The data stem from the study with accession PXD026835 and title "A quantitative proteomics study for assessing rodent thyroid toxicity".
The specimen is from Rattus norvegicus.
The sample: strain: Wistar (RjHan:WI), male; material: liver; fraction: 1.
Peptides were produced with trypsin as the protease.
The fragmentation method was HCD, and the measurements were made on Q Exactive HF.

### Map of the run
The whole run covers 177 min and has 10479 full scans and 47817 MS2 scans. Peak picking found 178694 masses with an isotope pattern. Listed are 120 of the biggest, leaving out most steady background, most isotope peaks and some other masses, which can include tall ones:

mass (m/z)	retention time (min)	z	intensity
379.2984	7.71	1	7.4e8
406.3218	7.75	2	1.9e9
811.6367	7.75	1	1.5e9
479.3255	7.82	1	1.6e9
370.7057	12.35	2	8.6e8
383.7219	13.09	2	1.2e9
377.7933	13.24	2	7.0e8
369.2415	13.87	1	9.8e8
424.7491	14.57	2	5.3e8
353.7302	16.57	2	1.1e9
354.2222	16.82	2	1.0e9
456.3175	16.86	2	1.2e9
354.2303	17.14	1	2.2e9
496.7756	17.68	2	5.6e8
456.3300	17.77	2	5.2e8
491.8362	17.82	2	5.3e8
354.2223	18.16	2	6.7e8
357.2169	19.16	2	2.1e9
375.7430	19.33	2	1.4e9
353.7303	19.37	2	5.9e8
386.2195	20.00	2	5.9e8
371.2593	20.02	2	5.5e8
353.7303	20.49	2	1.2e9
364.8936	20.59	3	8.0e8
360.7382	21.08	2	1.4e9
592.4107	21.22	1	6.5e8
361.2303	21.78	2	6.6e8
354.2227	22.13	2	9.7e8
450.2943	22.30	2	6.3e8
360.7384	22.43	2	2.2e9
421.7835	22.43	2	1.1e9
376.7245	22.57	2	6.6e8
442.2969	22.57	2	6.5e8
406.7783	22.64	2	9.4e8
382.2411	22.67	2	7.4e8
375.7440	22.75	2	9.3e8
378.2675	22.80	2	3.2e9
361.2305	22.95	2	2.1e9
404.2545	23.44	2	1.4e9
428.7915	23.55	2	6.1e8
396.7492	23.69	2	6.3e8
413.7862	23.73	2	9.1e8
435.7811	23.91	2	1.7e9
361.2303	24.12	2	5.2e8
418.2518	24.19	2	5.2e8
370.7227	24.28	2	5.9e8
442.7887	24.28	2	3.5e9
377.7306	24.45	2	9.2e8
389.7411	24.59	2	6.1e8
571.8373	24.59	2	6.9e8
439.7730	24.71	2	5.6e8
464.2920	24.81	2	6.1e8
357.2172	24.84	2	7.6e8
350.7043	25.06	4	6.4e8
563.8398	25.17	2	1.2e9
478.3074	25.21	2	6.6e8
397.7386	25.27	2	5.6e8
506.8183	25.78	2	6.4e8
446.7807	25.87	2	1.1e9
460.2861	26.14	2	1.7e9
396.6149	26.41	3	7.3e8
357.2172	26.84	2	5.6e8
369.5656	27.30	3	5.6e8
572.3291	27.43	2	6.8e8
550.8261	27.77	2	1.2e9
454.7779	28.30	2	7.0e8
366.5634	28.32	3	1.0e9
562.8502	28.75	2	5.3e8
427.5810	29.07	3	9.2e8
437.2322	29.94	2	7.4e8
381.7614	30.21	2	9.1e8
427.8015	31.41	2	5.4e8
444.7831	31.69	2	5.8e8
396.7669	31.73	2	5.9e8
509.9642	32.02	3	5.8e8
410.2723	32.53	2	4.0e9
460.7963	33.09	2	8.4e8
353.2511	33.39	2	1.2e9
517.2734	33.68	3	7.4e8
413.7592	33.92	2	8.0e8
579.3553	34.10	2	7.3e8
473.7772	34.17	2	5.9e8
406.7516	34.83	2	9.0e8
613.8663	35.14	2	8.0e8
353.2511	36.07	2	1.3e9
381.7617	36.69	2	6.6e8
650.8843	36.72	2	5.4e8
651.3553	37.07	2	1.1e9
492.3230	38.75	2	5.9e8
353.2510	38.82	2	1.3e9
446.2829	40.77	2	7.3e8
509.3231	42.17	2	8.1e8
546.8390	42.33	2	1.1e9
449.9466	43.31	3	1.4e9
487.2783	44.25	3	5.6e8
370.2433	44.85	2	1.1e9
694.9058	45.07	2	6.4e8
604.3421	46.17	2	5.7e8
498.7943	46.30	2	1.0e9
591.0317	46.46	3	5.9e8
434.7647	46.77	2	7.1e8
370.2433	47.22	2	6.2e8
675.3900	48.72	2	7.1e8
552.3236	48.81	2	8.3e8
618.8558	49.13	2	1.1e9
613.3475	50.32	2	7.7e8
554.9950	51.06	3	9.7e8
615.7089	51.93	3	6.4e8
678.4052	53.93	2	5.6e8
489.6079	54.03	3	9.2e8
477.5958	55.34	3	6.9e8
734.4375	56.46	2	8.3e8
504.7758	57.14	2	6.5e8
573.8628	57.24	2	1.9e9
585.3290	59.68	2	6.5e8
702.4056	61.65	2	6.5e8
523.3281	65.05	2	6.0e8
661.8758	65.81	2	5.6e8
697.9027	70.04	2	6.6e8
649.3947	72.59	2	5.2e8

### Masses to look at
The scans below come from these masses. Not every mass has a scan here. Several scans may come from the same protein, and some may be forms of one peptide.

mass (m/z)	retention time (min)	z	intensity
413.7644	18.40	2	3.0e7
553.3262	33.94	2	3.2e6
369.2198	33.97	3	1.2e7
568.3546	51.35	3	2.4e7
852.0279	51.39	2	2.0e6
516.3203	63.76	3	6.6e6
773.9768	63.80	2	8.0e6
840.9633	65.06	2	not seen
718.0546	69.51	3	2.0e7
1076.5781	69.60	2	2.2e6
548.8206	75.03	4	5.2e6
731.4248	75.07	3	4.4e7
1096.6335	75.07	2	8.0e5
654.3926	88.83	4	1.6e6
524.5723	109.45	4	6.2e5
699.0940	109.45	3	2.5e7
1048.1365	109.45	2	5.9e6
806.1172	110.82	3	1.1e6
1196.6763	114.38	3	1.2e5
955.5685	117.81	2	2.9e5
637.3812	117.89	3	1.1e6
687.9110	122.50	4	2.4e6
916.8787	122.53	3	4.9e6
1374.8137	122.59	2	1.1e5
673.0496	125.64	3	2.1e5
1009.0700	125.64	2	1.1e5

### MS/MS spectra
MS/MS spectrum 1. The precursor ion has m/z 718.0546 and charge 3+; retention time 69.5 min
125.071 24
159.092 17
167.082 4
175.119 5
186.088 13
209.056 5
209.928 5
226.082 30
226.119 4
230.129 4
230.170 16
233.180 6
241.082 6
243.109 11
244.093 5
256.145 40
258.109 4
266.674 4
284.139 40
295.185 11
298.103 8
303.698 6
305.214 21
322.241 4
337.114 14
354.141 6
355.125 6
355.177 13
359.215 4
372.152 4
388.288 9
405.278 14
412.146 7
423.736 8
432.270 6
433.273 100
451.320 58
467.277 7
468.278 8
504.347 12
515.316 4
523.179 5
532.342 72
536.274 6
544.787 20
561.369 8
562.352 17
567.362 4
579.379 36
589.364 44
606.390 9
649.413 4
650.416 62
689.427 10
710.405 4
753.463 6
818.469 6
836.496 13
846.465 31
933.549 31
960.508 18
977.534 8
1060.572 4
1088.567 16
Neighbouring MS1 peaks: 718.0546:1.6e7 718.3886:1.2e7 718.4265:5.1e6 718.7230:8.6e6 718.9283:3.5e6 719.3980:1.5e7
Possible identities: {"(tmtpro)-QVGQENQMPWAQK(tmtpro)": "confident, 99%"}
From: Maleylacetoacetate isomerase (Gstz1, P57113)
Assigned peaks:
| m/z | ion |
|---|---|
| 433.273 | b1 |
| 532.342 | b2 |
| 650.416 | y3 |
| 451.320 | y1 |
| 589.364 | b3 |
| 284.139 | internal PW |
| 256.145 | internal PW-CO |
| 579.379 | y2 |
| 846.465 | b5 |
| 933.549 | y5 |
| 226.082 | internal EN-H2O |
| 305.214 | cleaved tag |
| 960.508 | b6 |
| 159.092 | imm(W) |
| 562.352 | y2-NH3 |
| 1088.567 | b7 |
| 405.278 | a1 |
| 355.177 | internal PWA |
| 836.496 | y4 |
| 186.088 | internal GQ |
| 504.347 | a2 |
| 243.109 | internal NQ |
| 561.369 | a3 |
| 467.277 | y5^2 |
| 818.469 | a5 |
| 354.141 | internal QEN-H2O |
| 244.093 | internal EN |
| 372.152 | internal QEN |
| 515.316 | b2-NH3 |
| 258.109 | internal QE |
| 1060.572 | a7 |

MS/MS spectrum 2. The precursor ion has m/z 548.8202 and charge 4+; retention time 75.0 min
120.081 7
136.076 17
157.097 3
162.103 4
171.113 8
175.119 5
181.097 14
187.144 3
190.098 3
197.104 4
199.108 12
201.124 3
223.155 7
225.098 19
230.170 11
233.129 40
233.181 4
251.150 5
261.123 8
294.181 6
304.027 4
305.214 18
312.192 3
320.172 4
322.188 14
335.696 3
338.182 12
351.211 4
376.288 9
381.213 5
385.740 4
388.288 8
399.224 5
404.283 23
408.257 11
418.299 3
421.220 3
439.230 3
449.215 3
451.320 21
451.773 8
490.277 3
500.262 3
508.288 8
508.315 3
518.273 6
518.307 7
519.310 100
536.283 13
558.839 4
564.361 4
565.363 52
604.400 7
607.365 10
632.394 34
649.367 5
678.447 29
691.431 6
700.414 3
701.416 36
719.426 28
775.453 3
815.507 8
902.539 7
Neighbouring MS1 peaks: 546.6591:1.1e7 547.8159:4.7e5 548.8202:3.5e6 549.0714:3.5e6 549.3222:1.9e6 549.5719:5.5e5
Possible identities: {"(tmtpro)-VDLSPYPTISHINK(tmtpro)": "confident, 99%"}
From: Maleylacetoacetate isomerase (Gstz1, P57113)
Assigned peaks:
| m/z | ion |
|---|---|
| 519.310 | b2 |
| 565.363 | y2 |
| 233.129 | internal PY-CO |
| 701.416 | b4-H2O |
| 632.394 | b3 |
| 678.447 | y3 |
| 719.426 | b4 |
| 404.283 | b1 |
| 451.320 | y1 |
| 225.098 | internal SH |
| 305.214 | cleaved tag |
| 136.076 | imm(Y) |
| 181.097 | internal PT-H2O |
| 536.283 | internal PTISH |
| 199.108 | internal PT |
| 338.182 | internal ISH |
| 408.257 | y4^2 |
| 607.365 | y8^2 |
| 376.288 | a1 |
| 815.507 | y4 |
| 171.113 | internal PT-CO |
| 451.773 | y5^2 |
| 261.123 | internal PY |
| 604.400 | a3 |
| 223.155 | internal HI-CO |
| 902.539 | y5 |
| 294.181 | internal PTI-H2O |
| 691.431 | a4 |
| 251.150 | internal HI |
| 649.367 | internal PTISHI |
| 399.224 | internal PTIS |
| 558.839 | y7^2 |
| 197.104 | internal SH-CO |
| 320.172 | internal ISH-H2O |
| 201.124 | internal LS |
| 508.315 | y6^2 |
| 439.230 | internal TISH |
| 312.192 | internal PTI |

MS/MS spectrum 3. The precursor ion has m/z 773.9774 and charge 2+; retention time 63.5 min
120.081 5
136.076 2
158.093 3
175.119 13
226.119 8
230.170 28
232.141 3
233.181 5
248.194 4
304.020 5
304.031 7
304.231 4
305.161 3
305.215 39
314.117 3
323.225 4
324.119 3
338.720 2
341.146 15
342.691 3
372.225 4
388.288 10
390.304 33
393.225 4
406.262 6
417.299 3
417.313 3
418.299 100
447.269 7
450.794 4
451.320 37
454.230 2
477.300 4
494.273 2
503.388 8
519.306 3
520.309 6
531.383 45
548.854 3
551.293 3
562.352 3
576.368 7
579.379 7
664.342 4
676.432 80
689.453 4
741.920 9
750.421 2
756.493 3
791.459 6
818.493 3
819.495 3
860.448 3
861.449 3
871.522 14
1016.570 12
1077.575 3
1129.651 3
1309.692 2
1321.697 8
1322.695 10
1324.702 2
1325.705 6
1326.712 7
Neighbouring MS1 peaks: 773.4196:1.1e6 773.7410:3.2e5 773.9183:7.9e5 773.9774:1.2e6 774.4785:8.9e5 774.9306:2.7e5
Possible identities: {"(tmtpro)-LLPQDPQK(tmtpro)": "confident, 99%"}
From: Maleylacetoacetate isomerase (Gstz1, P57113)
Assigned peaks:
| m/z | ion |
|---|---|
| 418.299 | b1 |
| 676.432 | y3 |
| 531.383 | b2 |
| 305.215 | cleaved tag |
| 451.320 | y1 |
| 390.304 | a1 |
| 341.146 | internal PQD |
| 871.522 | b5 |
| 1016.570 | y6 |
| 503.388 | a2 |
| 226.119 | internal PQ |
| 579.379 | y2 |
| 791.459 | y4 |
| 756.493 | b4 |
| 562.352 | y2-NH3 |
| 1129.651 | y7 |
| 454.230 | internal LPQD |

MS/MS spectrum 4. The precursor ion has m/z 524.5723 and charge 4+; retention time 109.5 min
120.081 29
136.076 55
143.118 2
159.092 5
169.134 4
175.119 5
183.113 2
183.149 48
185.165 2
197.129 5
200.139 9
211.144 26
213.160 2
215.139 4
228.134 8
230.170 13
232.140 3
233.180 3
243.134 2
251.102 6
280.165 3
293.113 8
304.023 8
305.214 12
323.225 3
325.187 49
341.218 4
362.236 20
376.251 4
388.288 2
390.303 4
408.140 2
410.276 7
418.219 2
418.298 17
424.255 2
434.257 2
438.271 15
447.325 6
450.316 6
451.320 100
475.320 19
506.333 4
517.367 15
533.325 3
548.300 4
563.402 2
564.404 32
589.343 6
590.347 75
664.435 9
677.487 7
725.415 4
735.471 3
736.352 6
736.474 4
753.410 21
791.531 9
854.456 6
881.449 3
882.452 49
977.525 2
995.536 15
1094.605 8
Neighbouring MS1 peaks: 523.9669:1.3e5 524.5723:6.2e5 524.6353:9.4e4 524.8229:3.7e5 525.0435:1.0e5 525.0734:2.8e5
Possible identities: {"(tmtpro)-GIDYEIVPINLIK(tmtpro)": "confident, 99%"}
From: Maleylacetoacetate isomerase (Gstz1, P57113)
Assigned peaks:
| m/z | ion |
|---|---|
| 451.320 | y1 |
| 590.347 | b3 |
| 136.076 | imm(Y) |
| 882.452 | b5 |
| 325.187 | internal PIN |
| 183.149 | internal PI-CO |
| 564.404 | y2 |
| 211.144 | internal PI |
| 753.410 | b4 |
| 362.236 | b1 |
| 475.320 | b2 |
| 995.536 | b6 |
| 438.271 | internal PINL |
| 305.214 | cleaved tag |
| 200.139 | internal IN-CO |
| 791.531 | y4 |
| 293.113 | internal YE |
| 1094.605 | b7 |
| 228.134 | internal IN |
| 677.487 | y3 |
| 447.325 | a2 |
| 854.456 | a5 |
| 197.129 | internal VP |
| 725.415 | a4 |
| 215.139 | internal EI-CO |
| 341.218 | internal INL |
| 169.134 | internal VP-CO |
| 408.140 | internal DYE |
| 243.134 | internal EI |
| 185.165 | internal IV-CO |
| 977.525 | b6-H2O |
| 213.160 | internal IV |
| 424.255 | internal VPIN |

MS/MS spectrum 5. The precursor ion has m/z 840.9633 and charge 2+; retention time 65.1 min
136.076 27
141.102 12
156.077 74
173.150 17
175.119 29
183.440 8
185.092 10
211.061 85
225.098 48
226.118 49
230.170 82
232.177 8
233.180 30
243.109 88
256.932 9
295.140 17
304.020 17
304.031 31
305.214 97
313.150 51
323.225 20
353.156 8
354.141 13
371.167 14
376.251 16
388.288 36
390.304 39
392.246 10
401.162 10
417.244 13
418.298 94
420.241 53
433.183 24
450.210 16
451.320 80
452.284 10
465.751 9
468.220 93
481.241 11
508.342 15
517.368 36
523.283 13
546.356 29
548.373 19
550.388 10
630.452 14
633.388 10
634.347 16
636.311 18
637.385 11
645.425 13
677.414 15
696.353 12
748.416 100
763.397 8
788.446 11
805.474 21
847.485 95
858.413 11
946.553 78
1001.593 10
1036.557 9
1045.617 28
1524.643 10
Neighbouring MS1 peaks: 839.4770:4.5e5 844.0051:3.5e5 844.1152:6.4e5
Possible identities: {"(tmtpro)-LQSDVVVPAPQSH": "confident, 99%"}
From: Quinone oxidoreductase (Cryz, Q6AYT0)
Assigned peaks:
| m/z | ion |
|---|---|
| 748.416 | b4 |
| 305.214 | cleaved tag |
| 847.485 | b5 |
| 418.298 | b1 |
| 468.220 | y4 |
| 243.109 | y2 |
| 946.553 | b6 |
| 156.077 | y1 |
| 313.150 | internal PQS |
| 226.118 | internal PQ |
| 225.098 | y2-H2O |
| 390.304 | a1 |
| 546.356 | b2 |
| 1045.617 | b7 |
| 636.311 | y6 |
| 295.140 | internal PQS-H2O |
| 450.210 | y4-H2O |
| 371.167 | y3 |
| 354.141 | y3-NH3 |
| 481.241 | internal PAPQS |
| 633.388 | b3 |
| 353.156 | y3-H2O |

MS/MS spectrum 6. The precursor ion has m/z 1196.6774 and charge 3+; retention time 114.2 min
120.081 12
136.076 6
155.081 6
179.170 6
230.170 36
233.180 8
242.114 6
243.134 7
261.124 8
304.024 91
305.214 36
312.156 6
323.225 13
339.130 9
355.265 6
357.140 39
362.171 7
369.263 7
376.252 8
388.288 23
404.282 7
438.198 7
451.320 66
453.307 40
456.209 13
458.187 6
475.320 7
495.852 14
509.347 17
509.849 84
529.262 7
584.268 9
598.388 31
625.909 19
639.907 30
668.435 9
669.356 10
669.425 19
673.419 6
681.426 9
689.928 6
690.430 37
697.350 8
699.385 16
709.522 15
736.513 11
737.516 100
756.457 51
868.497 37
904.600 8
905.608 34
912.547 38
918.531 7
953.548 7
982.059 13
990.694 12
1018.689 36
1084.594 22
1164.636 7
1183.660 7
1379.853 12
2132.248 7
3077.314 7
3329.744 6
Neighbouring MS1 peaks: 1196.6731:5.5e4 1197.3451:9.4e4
Possible identities: {"(tmtpro)-K(tmtpro)PALPYTPGSDVAGIIESVGDGVSAFK(tmtpro)": "confident, 99%"}
From: Quinone oxidoreductase (Cryz, Q6AYT0)
Assigned peaks:
| m/z | ion |
|---|---|
| 737.516 | b1 |
| 509.849 | b4^2 |
| 451.320 | y1 |
| 756.457 | y4 |
| 453.307 | b3^2 |
| 357.140 | internal PGSD |
| 912.547 | y6 |
| 868.497 | b11^2 |
| 690.430 | b7^2 |
| 1018.689 | b4 |
| 305.214 | cleaved tag |
| 905.608 | b3 |
| 598.388 | y2 |
| 639.907 | b6^2 |
| 1084.594 | y8 |
| 669.425 | y3 |
| 709.522 | a1 |
| 982.059 | b14^2 |
| 456.209 | internal PGSDV |
| 120.081 | imm(F) |
| 990.694 | a4 |
| 1379.853 | b7 |
| 681.426 | b7-H2O^2 |
| 261.124 | internal PY |
| 243.134 | internal IE |
| 362.171 | internal PYT |
| 953.548 | b13^2 |
| 369.263 | b1^2 |
| 1183.660 | y9 |
| 242.114 | internal PGS |
| 136.076 | imm(Y) |
| 155.081 | internal PG |

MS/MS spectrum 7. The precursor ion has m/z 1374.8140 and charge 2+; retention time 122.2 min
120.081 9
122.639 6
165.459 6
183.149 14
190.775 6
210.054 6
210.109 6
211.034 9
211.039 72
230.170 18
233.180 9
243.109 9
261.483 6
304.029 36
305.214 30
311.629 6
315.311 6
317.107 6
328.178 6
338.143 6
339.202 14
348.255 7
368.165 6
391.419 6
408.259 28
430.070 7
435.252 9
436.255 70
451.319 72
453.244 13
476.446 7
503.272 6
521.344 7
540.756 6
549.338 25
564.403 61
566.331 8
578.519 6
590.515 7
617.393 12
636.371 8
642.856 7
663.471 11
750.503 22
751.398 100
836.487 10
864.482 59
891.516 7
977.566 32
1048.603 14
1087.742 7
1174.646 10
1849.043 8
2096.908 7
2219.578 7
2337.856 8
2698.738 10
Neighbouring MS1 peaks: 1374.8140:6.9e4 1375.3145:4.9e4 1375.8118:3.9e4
Possible identities: {"(tmtpro)-MISDLIASGIQPLQNLSVLK(tmtpro)": "confident, 99%"}
From: Maleylacetoacetate isomerase (Gstz1, P57113)
Assigned peaks:
| m/z | ion |
|---|---|
| 751.398 | b4 |
| 451.319 | y1 |
| 436.255 | b1 |
| 564.403 | y2 |
| 864.482 | b5 |
| 977.566 | b6 |
| 305.214 | cleaved tag |
| 408.259 | a1 |
| 549.338 | b2 |
| 750.503 | y4 |
| 339.202 | internal IQP |
| 1048.603 | b7 |
| 453.244 | internal PLQN |
| 663.471 | y3 |
| 1174.646 | b9-H2O |
| 836.487 | a5 |
| 243.109 | internal QN |
| 566.331 | internal PLQNL |
| 636.371 | b3 |
| 521.344 | a2 |

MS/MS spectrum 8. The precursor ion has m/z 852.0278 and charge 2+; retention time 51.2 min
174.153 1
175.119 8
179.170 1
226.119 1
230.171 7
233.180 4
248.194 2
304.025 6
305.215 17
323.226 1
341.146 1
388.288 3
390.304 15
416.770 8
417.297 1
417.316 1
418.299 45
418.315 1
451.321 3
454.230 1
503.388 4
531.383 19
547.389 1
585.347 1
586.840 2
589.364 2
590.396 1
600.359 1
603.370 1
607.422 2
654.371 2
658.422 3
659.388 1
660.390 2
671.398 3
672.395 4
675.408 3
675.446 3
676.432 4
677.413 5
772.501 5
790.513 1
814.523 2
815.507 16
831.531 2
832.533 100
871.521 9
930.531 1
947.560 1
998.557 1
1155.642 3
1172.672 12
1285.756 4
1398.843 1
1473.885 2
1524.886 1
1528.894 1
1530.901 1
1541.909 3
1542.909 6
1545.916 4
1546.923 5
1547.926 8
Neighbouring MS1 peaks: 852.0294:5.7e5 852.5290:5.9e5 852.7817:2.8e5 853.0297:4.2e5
Relative to scan 3, this peptide measures about 156.10 Da heavier. Recurring here: scan 3's b1, b2 and b5. Moved by the same mass: that scan's y1 to 607.422 (y2 here), y3 to 832.533 (y4 here), y4 to 947.560 (y5 here), y6 to 1172.672 (y7 here), y7 to 1285.756 (y8 here).
Possible identities: {"(tmtpro)-LLPQDPQK(tmtpro)R": "confident, 99%"}
From: Maleylacetoacetate isomerase (Gstz1, P57113)
Assigned peaks:
| m/z | ion |
|---|---|
| 832.533 | y4 |
| 418.299 | b1 |
| 531.383 | b2 |
| 305.215 | cleaved tag |
| 815.507 | y4-NH3 |
| 390.304 | a1 |
| 1172.672 | y7 |
| 871.521 | b5 |
| 416.770 | y4^2 |
| 175.119 | y1 |
| 503.388 | a2 |
| 1285.756 | y8 |
| 658.422 | internal PQK(tmtpro) |
| 1155.642 | y7-NH3 |
| 607.422 | y2 |
| 586.840 | y7^2 |
| 814.523 | y4-H2O |
| 341.146 | internal PQD |
| 930.531 | y5-NH3 |
| 454.230 | internal LPQD |
| 947.560 | y5 |
| 998.557 | internal PQDPQK(tmtpro) |
| 226.119 | internal PQ |
| 590.396 | y2-NH3 |

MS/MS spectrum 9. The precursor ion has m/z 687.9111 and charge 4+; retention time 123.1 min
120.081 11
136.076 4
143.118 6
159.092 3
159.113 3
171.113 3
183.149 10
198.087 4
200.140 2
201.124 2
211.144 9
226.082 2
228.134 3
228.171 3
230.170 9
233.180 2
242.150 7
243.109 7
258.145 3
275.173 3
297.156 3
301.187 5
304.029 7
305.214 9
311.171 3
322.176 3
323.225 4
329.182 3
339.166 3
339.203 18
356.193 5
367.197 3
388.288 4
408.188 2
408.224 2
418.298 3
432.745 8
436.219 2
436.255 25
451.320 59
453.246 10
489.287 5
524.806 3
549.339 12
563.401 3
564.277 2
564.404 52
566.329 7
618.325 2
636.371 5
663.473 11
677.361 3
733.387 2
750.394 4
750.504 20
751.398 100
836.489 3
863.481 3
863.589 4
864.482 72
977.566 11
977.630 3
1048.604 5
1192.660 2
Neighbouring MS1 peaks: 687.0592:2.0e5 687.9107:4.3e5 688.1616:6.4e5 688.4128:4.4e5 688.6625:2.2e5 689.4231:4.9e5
Same neutral mass as scan 7, at another charge. Shared peaks include scan 7's b4, b5, b6, b7, y1, y2, y3 and y4.
Possible identities: {"(tmtpro)-MISDLIASGIQPLQNLSVLK(tmtpro)": "confident, 99%"}
From: Maleylacetoacetate isomerase (Gstz1, P57113)
Assigned peaks:
| m/z | ion |
|---|---|
| 751.398 | b4 |
| 864.482 | b5 |
| 451.320 | y1 |
| 564.404 | y2 |
| 436.255 | b1 |
| 750.504 | y4 |
| 339.203 | internal IQP |
| 549.339 | b2 |
| 663.473 | y3 |
| 977.566 | b6 |
| 183.149 | internal PL-CO |
| 453.246 | internal PLQN |
| 211.144 | internal PL |
| 305.214 | cleaved tag |
| 242.150 | internal IQ |
| 243.109 | internal QN |
| 566.329 | internal PLQNL |
| 143.118 | internal GI-CO |
| 636.371 | b3 |
| 356.193 | internal LQN |
| 1048.604 | b7 |
| 863.589 | y5 |
| 258.145 | internal SGI |
| 977.630 | y6 |
| 836.489 | a5 |
| 329.182 | internal IASG |
| 228.134 | internal NL |
| 171.113 | internal GI |
| 200.140 | internal NL-CO |
| 201.124 | internal IS |
| 1192.660 | b9 |
| 733.387 | b4-H2O |

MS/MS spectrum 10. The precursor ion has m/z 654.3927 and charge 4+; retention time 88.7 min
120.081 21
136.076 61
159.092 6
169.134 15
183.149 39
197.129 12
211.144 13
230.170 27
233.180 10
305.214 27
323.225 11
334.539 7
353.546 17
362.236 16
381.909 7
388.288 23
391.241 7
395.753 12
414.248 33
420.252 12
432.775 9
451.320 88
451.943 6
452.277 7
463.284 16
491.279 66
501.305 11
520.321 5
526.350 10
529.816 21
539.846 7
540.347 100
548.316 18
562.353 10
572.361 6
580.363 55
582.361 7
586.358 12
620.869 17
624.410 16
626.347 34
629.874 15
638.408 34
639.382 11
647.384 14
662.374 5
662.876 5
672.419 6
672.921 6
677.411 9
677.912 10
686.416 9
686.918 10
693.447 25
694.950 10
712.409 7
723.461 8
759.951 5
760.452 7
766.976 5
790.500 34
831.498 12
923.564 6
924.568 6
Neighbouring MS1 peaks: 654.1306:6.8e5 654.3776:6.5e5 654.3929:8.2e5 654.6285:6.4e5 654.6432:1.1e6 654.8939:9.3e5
Possible identities: {"(tmtpro)-GWVK(tmtpro)PVIGSEYPLEK(tmtpro)": "confident, 99%"}
From: Quinone oxidoreductase (Cryz, Q6AYT0)
Assigned peaks:
| m/z | ion |
|---|---|
| 540.347 | b4^2 |
| 451.320 | y1 |
| 136.076 | imm(Y) |
| 580.363 | y2 |
| 183.149 | internal PL-CO |
| 638.408 | b6^2 |
| 790.500 | y4 |
| 305.214 | cleaved tag |
| 693.447 | y3 |
| 548.316 | b2 |
| 362.236 | b1 |
| 169.134 | internal PV-CO |
| 647.384 | b3 |
| 211.144 | internal PL |
| 831.498 | b10^2 |
| 197.129 | internal PV |
| 395.753 | y4^2 |
| 694.950 | b7^2 |
| 562.353 | y2-H2O |
| 723.461 | b8^2 |
| 159.092 | imm(W) |
| 766.976 | b9^2 |
| 520.321 | a2 |

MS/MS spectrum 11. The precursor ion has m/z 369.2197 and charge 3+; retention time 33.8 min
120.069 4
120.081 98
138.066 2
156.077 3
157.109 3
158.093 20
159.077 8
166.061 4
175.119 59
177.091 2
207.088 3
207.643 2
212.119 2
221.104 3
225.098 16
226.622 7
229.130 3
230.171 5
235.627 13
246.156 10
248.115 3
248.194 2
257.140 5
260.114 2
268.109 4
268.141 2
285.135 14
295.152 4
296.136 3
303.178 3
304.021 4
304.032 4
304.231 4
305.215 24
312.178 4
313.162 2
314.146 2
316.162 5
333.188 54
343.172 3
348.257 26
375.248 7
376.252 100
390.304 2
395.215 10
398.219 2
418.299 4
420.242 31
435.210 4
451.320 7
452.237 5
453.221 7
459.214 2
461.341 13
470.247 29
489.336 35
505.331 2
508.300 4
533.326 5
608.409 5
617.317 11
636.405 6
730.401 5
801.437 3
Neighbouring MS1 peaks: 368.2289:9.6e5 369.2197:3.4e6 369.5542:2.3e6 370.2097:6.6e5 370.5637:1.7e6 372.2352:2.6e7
Possible identities: {"(tmtpro)-ALFHSAR": "confident, 99%"}
From: Quinone oxidoreductase (Cryz, Q6AYT0)
Assigned peaks:
| m/z | ion |
|---|---|
| 376.252 | b1 |
| 120.081 | imm(F) |
| 175.119 | y1 |
| 333.188 | y3 |
| 489.336 | b2 |
| 470.247 | y4 |
| 348.257 | a1 |
| 305.215 | cleaved tag |
| 158.093 | y1-NH3 |
| 225.098 | internal HS |
| 285.135 | internal FH |
| 235.627 | y4^2 |
| 461.341 | a2 |
| 617.317 | y5 |
| 246.156 | y2 |
| 159.077 | internal SA |
| 226.622 | y4-H2O^2 |
| 453.221 | y4-NH3 |
| 636.405 | b3 |
| 730.401 | y6 |
| 452.237 | y4-H2O |
| 316.162 | y3-NH3 |
| 257.140 | internal FH-CO |
| 608.409 | a3 |
| 157.109 | y1-H2O |
| 296.136 | internal HSA |
| 229.130 | y2-NH3 |
| 207.088 | internal HS-H2O |
| 398.219 | internal LFH |

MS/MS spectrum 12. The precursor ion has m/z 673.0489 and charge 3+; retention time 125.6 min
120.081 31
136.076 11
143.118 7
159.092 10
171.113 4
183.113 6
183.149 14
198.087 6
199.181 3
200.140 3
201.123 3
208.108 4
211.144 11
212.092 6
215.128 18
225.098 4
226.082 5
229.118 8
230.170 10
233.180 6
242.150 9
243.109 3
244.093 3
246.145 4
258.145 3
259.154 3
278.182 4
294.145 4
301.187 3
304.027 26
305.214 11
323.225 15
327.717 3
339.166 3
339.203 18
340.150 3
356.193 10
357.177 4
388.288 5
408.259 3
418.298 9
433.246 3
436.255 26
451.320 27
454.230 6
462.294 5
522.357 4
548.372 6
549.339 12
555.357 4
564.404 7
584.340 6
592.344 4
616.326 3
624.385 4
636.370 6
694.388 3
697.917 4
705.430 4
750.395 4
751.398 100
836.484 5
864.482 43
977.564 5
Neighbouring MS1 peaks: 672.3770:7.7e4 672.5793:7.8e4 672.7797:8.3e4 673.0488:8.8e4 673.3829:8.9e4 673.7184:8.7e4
Compared with scan 7, this peptide measures about 731.49 Da lighter. The peaks in common include that scan's b1, b2, b3, b4, b5 and b6.
Possible identities: {"(tmtpro)-MISDLIASGIQPLQNL": "confident, 99%"}
From: Maleylacetoacetate isomerase (Gstz1, P57113)
Assigned peaks:
| m/z | ion |
|---|---|
| 751.398 | b4 |
| 864.482 | b5 |
| 436.255 | b1 |
| 339.203 | internal IQP |
| 549.339 | b2 |
| 305.214 | cleaved tag |
| 356.193 | y3-H2O |
| 229.118 | y2-NH3 |
| 584.340 | y5 |
| 636.370 | b3 |
| 836.484 | a5 |
| 977.564 | b6 |
| 246.145 | y2 |
| 357.177 | y3-NH3 |
| 408.259 | a1 |
| 258.145 | internal SGI |

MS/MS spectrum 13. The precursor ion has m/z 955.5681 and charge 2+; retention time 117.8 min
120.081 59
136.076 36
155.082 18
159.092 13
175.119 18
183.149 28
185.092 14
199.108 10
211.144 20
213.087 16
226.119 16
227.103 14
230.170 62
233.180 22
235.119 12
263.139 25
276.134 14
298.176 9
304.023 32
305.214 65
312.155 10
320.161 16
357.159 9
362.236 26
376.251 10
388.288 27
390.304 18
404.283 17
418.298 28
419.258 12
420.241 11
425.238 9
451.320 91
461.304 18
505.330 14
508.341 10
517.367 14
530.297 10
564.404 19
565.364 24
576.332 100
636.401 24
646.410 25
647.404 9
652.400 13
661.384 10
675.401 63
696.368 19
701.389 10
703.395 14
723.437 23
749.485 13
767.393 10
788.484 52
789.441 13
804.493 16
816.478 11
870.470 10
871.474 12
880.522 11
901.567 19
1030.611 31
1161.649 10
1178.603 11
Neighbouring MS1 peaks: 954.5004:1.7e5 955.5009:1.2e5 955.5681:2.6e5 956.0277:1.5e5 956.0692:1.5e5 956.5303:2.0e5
Possible identities: {"(tmtpro)-GVDVIIEMLANK(tmtpro)": "confident, 99%"}
From: Quinone oxidoreductase (Cryz, Q6AYT0)
Assigned peaks:
| m/z | ion |
|---|---|
| 576.332 | b3 |
| 451.320 | y1 |
| 305.214 | cleaved tag |
| 675.401 | b4 |
| 788.484 | b5 |
| 1030.611 | b7 |
| 362.236 | b1 |
| 565.364 | y2 |
| 636.401 | y3 |
| 901.567 | b6 |
| 461.304 | b2 |
| 749.485 | y4 |
| 880.522 | y5 |
| 1161.649 | b8 |
| 647.404 | a4 |

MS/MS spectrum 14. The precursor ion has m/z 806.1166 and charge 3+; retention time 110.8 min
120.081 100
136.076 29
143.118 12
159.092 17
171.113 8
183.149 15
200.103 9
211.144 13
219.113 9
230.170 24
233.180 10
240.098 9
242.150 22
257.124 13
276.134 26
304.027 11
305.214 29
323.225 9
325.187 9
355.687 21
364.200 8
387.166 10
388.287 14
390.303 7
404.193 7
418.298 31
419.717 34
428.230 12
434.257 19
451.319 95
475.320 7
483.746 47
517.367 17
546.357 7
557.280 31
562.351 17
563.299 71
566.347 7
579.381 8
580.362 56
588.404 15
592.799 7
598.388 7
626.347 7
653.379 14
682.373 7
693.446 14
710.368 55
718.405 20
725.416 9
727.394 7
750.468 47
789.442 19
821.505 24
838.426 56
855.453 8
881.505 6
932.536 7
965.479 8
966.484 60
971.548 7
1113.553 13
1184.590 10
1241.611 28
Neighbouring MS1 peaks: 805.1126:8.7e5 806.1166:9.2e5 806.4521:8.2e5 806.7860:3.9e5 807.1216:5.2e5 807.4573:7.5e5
Possible identities: {"(tmtpro)-EEFQQFAGILQAGIEK(tmtpro)": "confident, 99%"}
From: Quinone oxidoreductase (Cryz, Q6AYT0)
Assigned peaks:
| m/z | ion |
|---|---|
| 120.081 | imm(F) |
| 451.319 | y1 |
| 563.299 | b2 |
| 966.484 | b5 |
| 580.362 | y2 |
| 838.426 | b4 |
| 710.368 | b3 |
| 750.468 | y4 |
| 305.214 | cleaved tag |
| 1241.611 | b8 |
| 276.134 | internal FQ |
| 821.505 | y5 |
| 242.150 | internal LQ |
| 434.257 | b1 |
| 562.351 | y2-H2O |
| 693.446 | y3 |
| 257.124 | internal QQ |
| 1113.553 | b6 |
| 143.118 | internal GI-CO |
| 1184.590 | b7 |
| 200.103 | internal QA |
| 219.113 | internal FA |
| 171.113 | internal GI |
| 682.373 | a3 |
| 932.536 | y6-NH3 |
| 404.193 | internal FQQ |

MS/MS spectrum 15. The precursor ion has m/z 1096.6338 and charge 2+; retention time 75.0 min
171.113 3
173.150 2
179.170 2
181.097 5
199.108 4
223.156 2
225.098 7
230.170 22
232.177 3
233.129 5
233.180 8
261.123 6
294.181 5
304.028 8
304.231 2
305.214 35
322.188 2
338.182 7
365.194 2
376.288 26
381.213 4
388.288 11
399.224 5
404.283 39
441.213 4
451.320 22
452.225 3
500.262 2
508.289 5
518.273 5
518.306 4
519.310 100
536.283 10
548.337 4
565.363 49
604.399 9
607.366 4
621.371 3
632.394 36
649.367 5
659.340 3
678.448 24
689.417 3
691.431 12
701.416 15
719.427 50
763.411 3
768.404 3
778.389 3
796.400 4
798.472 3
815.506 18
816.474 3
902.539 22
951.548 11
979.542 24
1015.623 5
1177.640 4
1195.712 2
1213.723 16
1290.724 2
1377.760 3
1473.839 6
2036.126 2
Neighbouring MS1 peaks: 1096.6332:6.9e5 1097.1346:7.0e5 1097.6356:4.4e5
The same neutral mass as scan 2, in a different charge state and at about the same time. The peaks in common include scan 2's b3, b4, y1, y2, y3, y4, y5 and y8^2.
Possible identities: {"(tmtpro)-VDLSPYPTISHINK(tmtpro)": "confident, 99%"}
From: Maleylacetoacetate isomerase (Gstz1, P57113)
Assigned peaks:
| m/z | ion |
|---|---|
| 519.310 | b2 |
| 719.427 | b4 |
| 565.363 | y2 |
| 404.283 | b1 |
| 632.394 | b3 |
| 305.214 | cleaved tag |
| 376.288 | a1 |
| 678.448 | y3 |
| 979.542 | b6 |
| 451.320 | y1 |
| 902.539 | y5 |
| 815.506 | y4 |
| 1213.723 | y8 |
| 701.416 | b4-H2O |
| 691.431 | a4 |
| 951.548 | a6 |
| 536.283 | internal PTISH |
| 604.399 | a3 |
| 338.182 | internal ISH |
| 225.098 | internal SH |
| 1473.839 | y10 |
| 261.123 | internal PY |
| 649.367 | internal PTISHI |
| 1015.623 | y6 |
| 233.129 | internal PY-CO |
| 399.224 | internal PTIS |
| 181.097 | internal PT-H2O |
| 1177.640 | b8 |
| 548.337 | y2-NH3 |
| 199.108 | internal PT |
| 607.366 | y8^2 |
| 816.474 | b5 |
| 452.225 | internal SHIN |
| 1377.760 | b10 |
| 659.340 | internal PYPTIS |
| 171.113 | internal PT-CO |
| 798.472 | b5-H2O |
| 1290.724 | b9 |
| 365.194 | internal HIN |
| 1195.712 | y8-H2O |

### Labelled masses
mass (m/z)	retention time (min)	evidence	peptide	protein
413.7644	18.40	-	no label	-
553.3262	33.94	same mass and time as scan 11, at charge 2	(tmtpro)-ALFHSAR	Cryz
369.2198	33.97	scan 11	(tmtpro)-ALFHSAR	Cryz
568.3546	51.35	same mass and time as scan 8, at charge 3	(tmtpro)-LLPQDPQK(tmtpro)R	Gstz1
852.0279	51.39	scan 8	(tmtpro)-LLPQDPQK(tmtpro)R	Gstz1
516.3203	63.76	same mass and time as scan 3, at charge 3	(tmtpro)-LLPQDPQK(tmtpro)	Gstz1
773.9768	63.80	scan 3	(tmtpro)-LLPQDPQK(tmtpro)	Gstz1
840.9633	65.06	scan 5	(tmtpro)-LQSDVVVPAPQSH	Cryz
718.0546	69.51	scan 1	(tmtpro)-QVGQENQMPWAQK(tmtpro)	Gstz1
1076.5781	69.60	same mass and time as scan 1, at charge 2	(tmtpro)-QVGQENQMPWAQK(tmtpro)	Gstz1
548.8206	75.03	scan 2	(tmtpro)-VDLSPYPTISHINK(tmtpro)	Gstz1
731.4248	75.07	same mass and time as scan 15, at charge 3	(tmtpro)-VDLSPYPTISHINK(tmtpro)	Gstz1
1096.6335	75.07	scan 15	(tmtpro)-VDLSPYPTISHINK(tmtpro)	Gstz1
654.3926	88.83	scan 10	(tmtpro)-GWVK(tmtpro)PVIGSEYPLEK(tmtpro)	Cryz
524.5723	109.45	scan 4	(tmtpro)-GIDYEIVPINLIK(tmtpro)	Gstz1
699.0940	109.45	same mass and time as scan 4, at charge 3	(tmtpro)-GIDYEIVPINLIK(tmtpro)	Gstz1
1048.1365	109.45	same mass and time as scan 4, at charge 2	(tmtpro)-GIDYEIVPINLIK(tmtpro)	Gstz1
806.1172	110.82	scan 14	(tmtpro)-EEFQQFAGILQAGIEK(tmtpro)	Cryz
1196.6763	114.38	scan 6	(tmtpro)-K(tmtpro)PALPYTPGSDVAGIIESVGDGVSAFK(tmtpro)	Cryz
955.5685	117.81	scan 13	(tmtpro)-GVDVIIEMLANK(tmtpro)	Cryz
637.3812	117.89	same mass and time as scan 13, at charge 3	(tmtpro)-GVDVIIEMLANK(tmtpro)	Cryz
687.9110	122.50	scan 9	(tmtpro)-MISDLIASGIQPLQNLSVLK(tmtpro)	Gstz1
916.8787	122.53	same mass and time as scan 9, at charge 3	(tmtpro)-MISDLIASGIQPLQNLSVLK(tmtpro)	Gstz1
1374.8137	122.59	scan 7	(tmtpro)-MISDLIASGIQPLQNLSVLK(tmtpro)	Gstz1
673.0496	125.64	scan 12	(tmtpro)-MISDLIASGIQPLQNL	Gstz1
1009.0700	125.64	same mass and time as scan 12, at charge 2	(tmtpro)-MISDLIASGIQPLQNL	Gstz1

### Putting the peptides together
- Scans 1, 2, 3, 4, 7, 8, 9, 12 and 15: 7 peptides of Maleylacetoacetate isomerase (Gstz1, P57113). These scans cover residues 28-40, 88-96, 101-133 and 178-191 of its 216 residues.
- Scans 5, 6, 10, 11, 13 and 14: 6 peptides of Quinone oxidoreductase (Cryz, Q6AYT0). These scans cover residues 24-36, 62-88, 139-145, 217-228 and 277-307 of its 329 residues.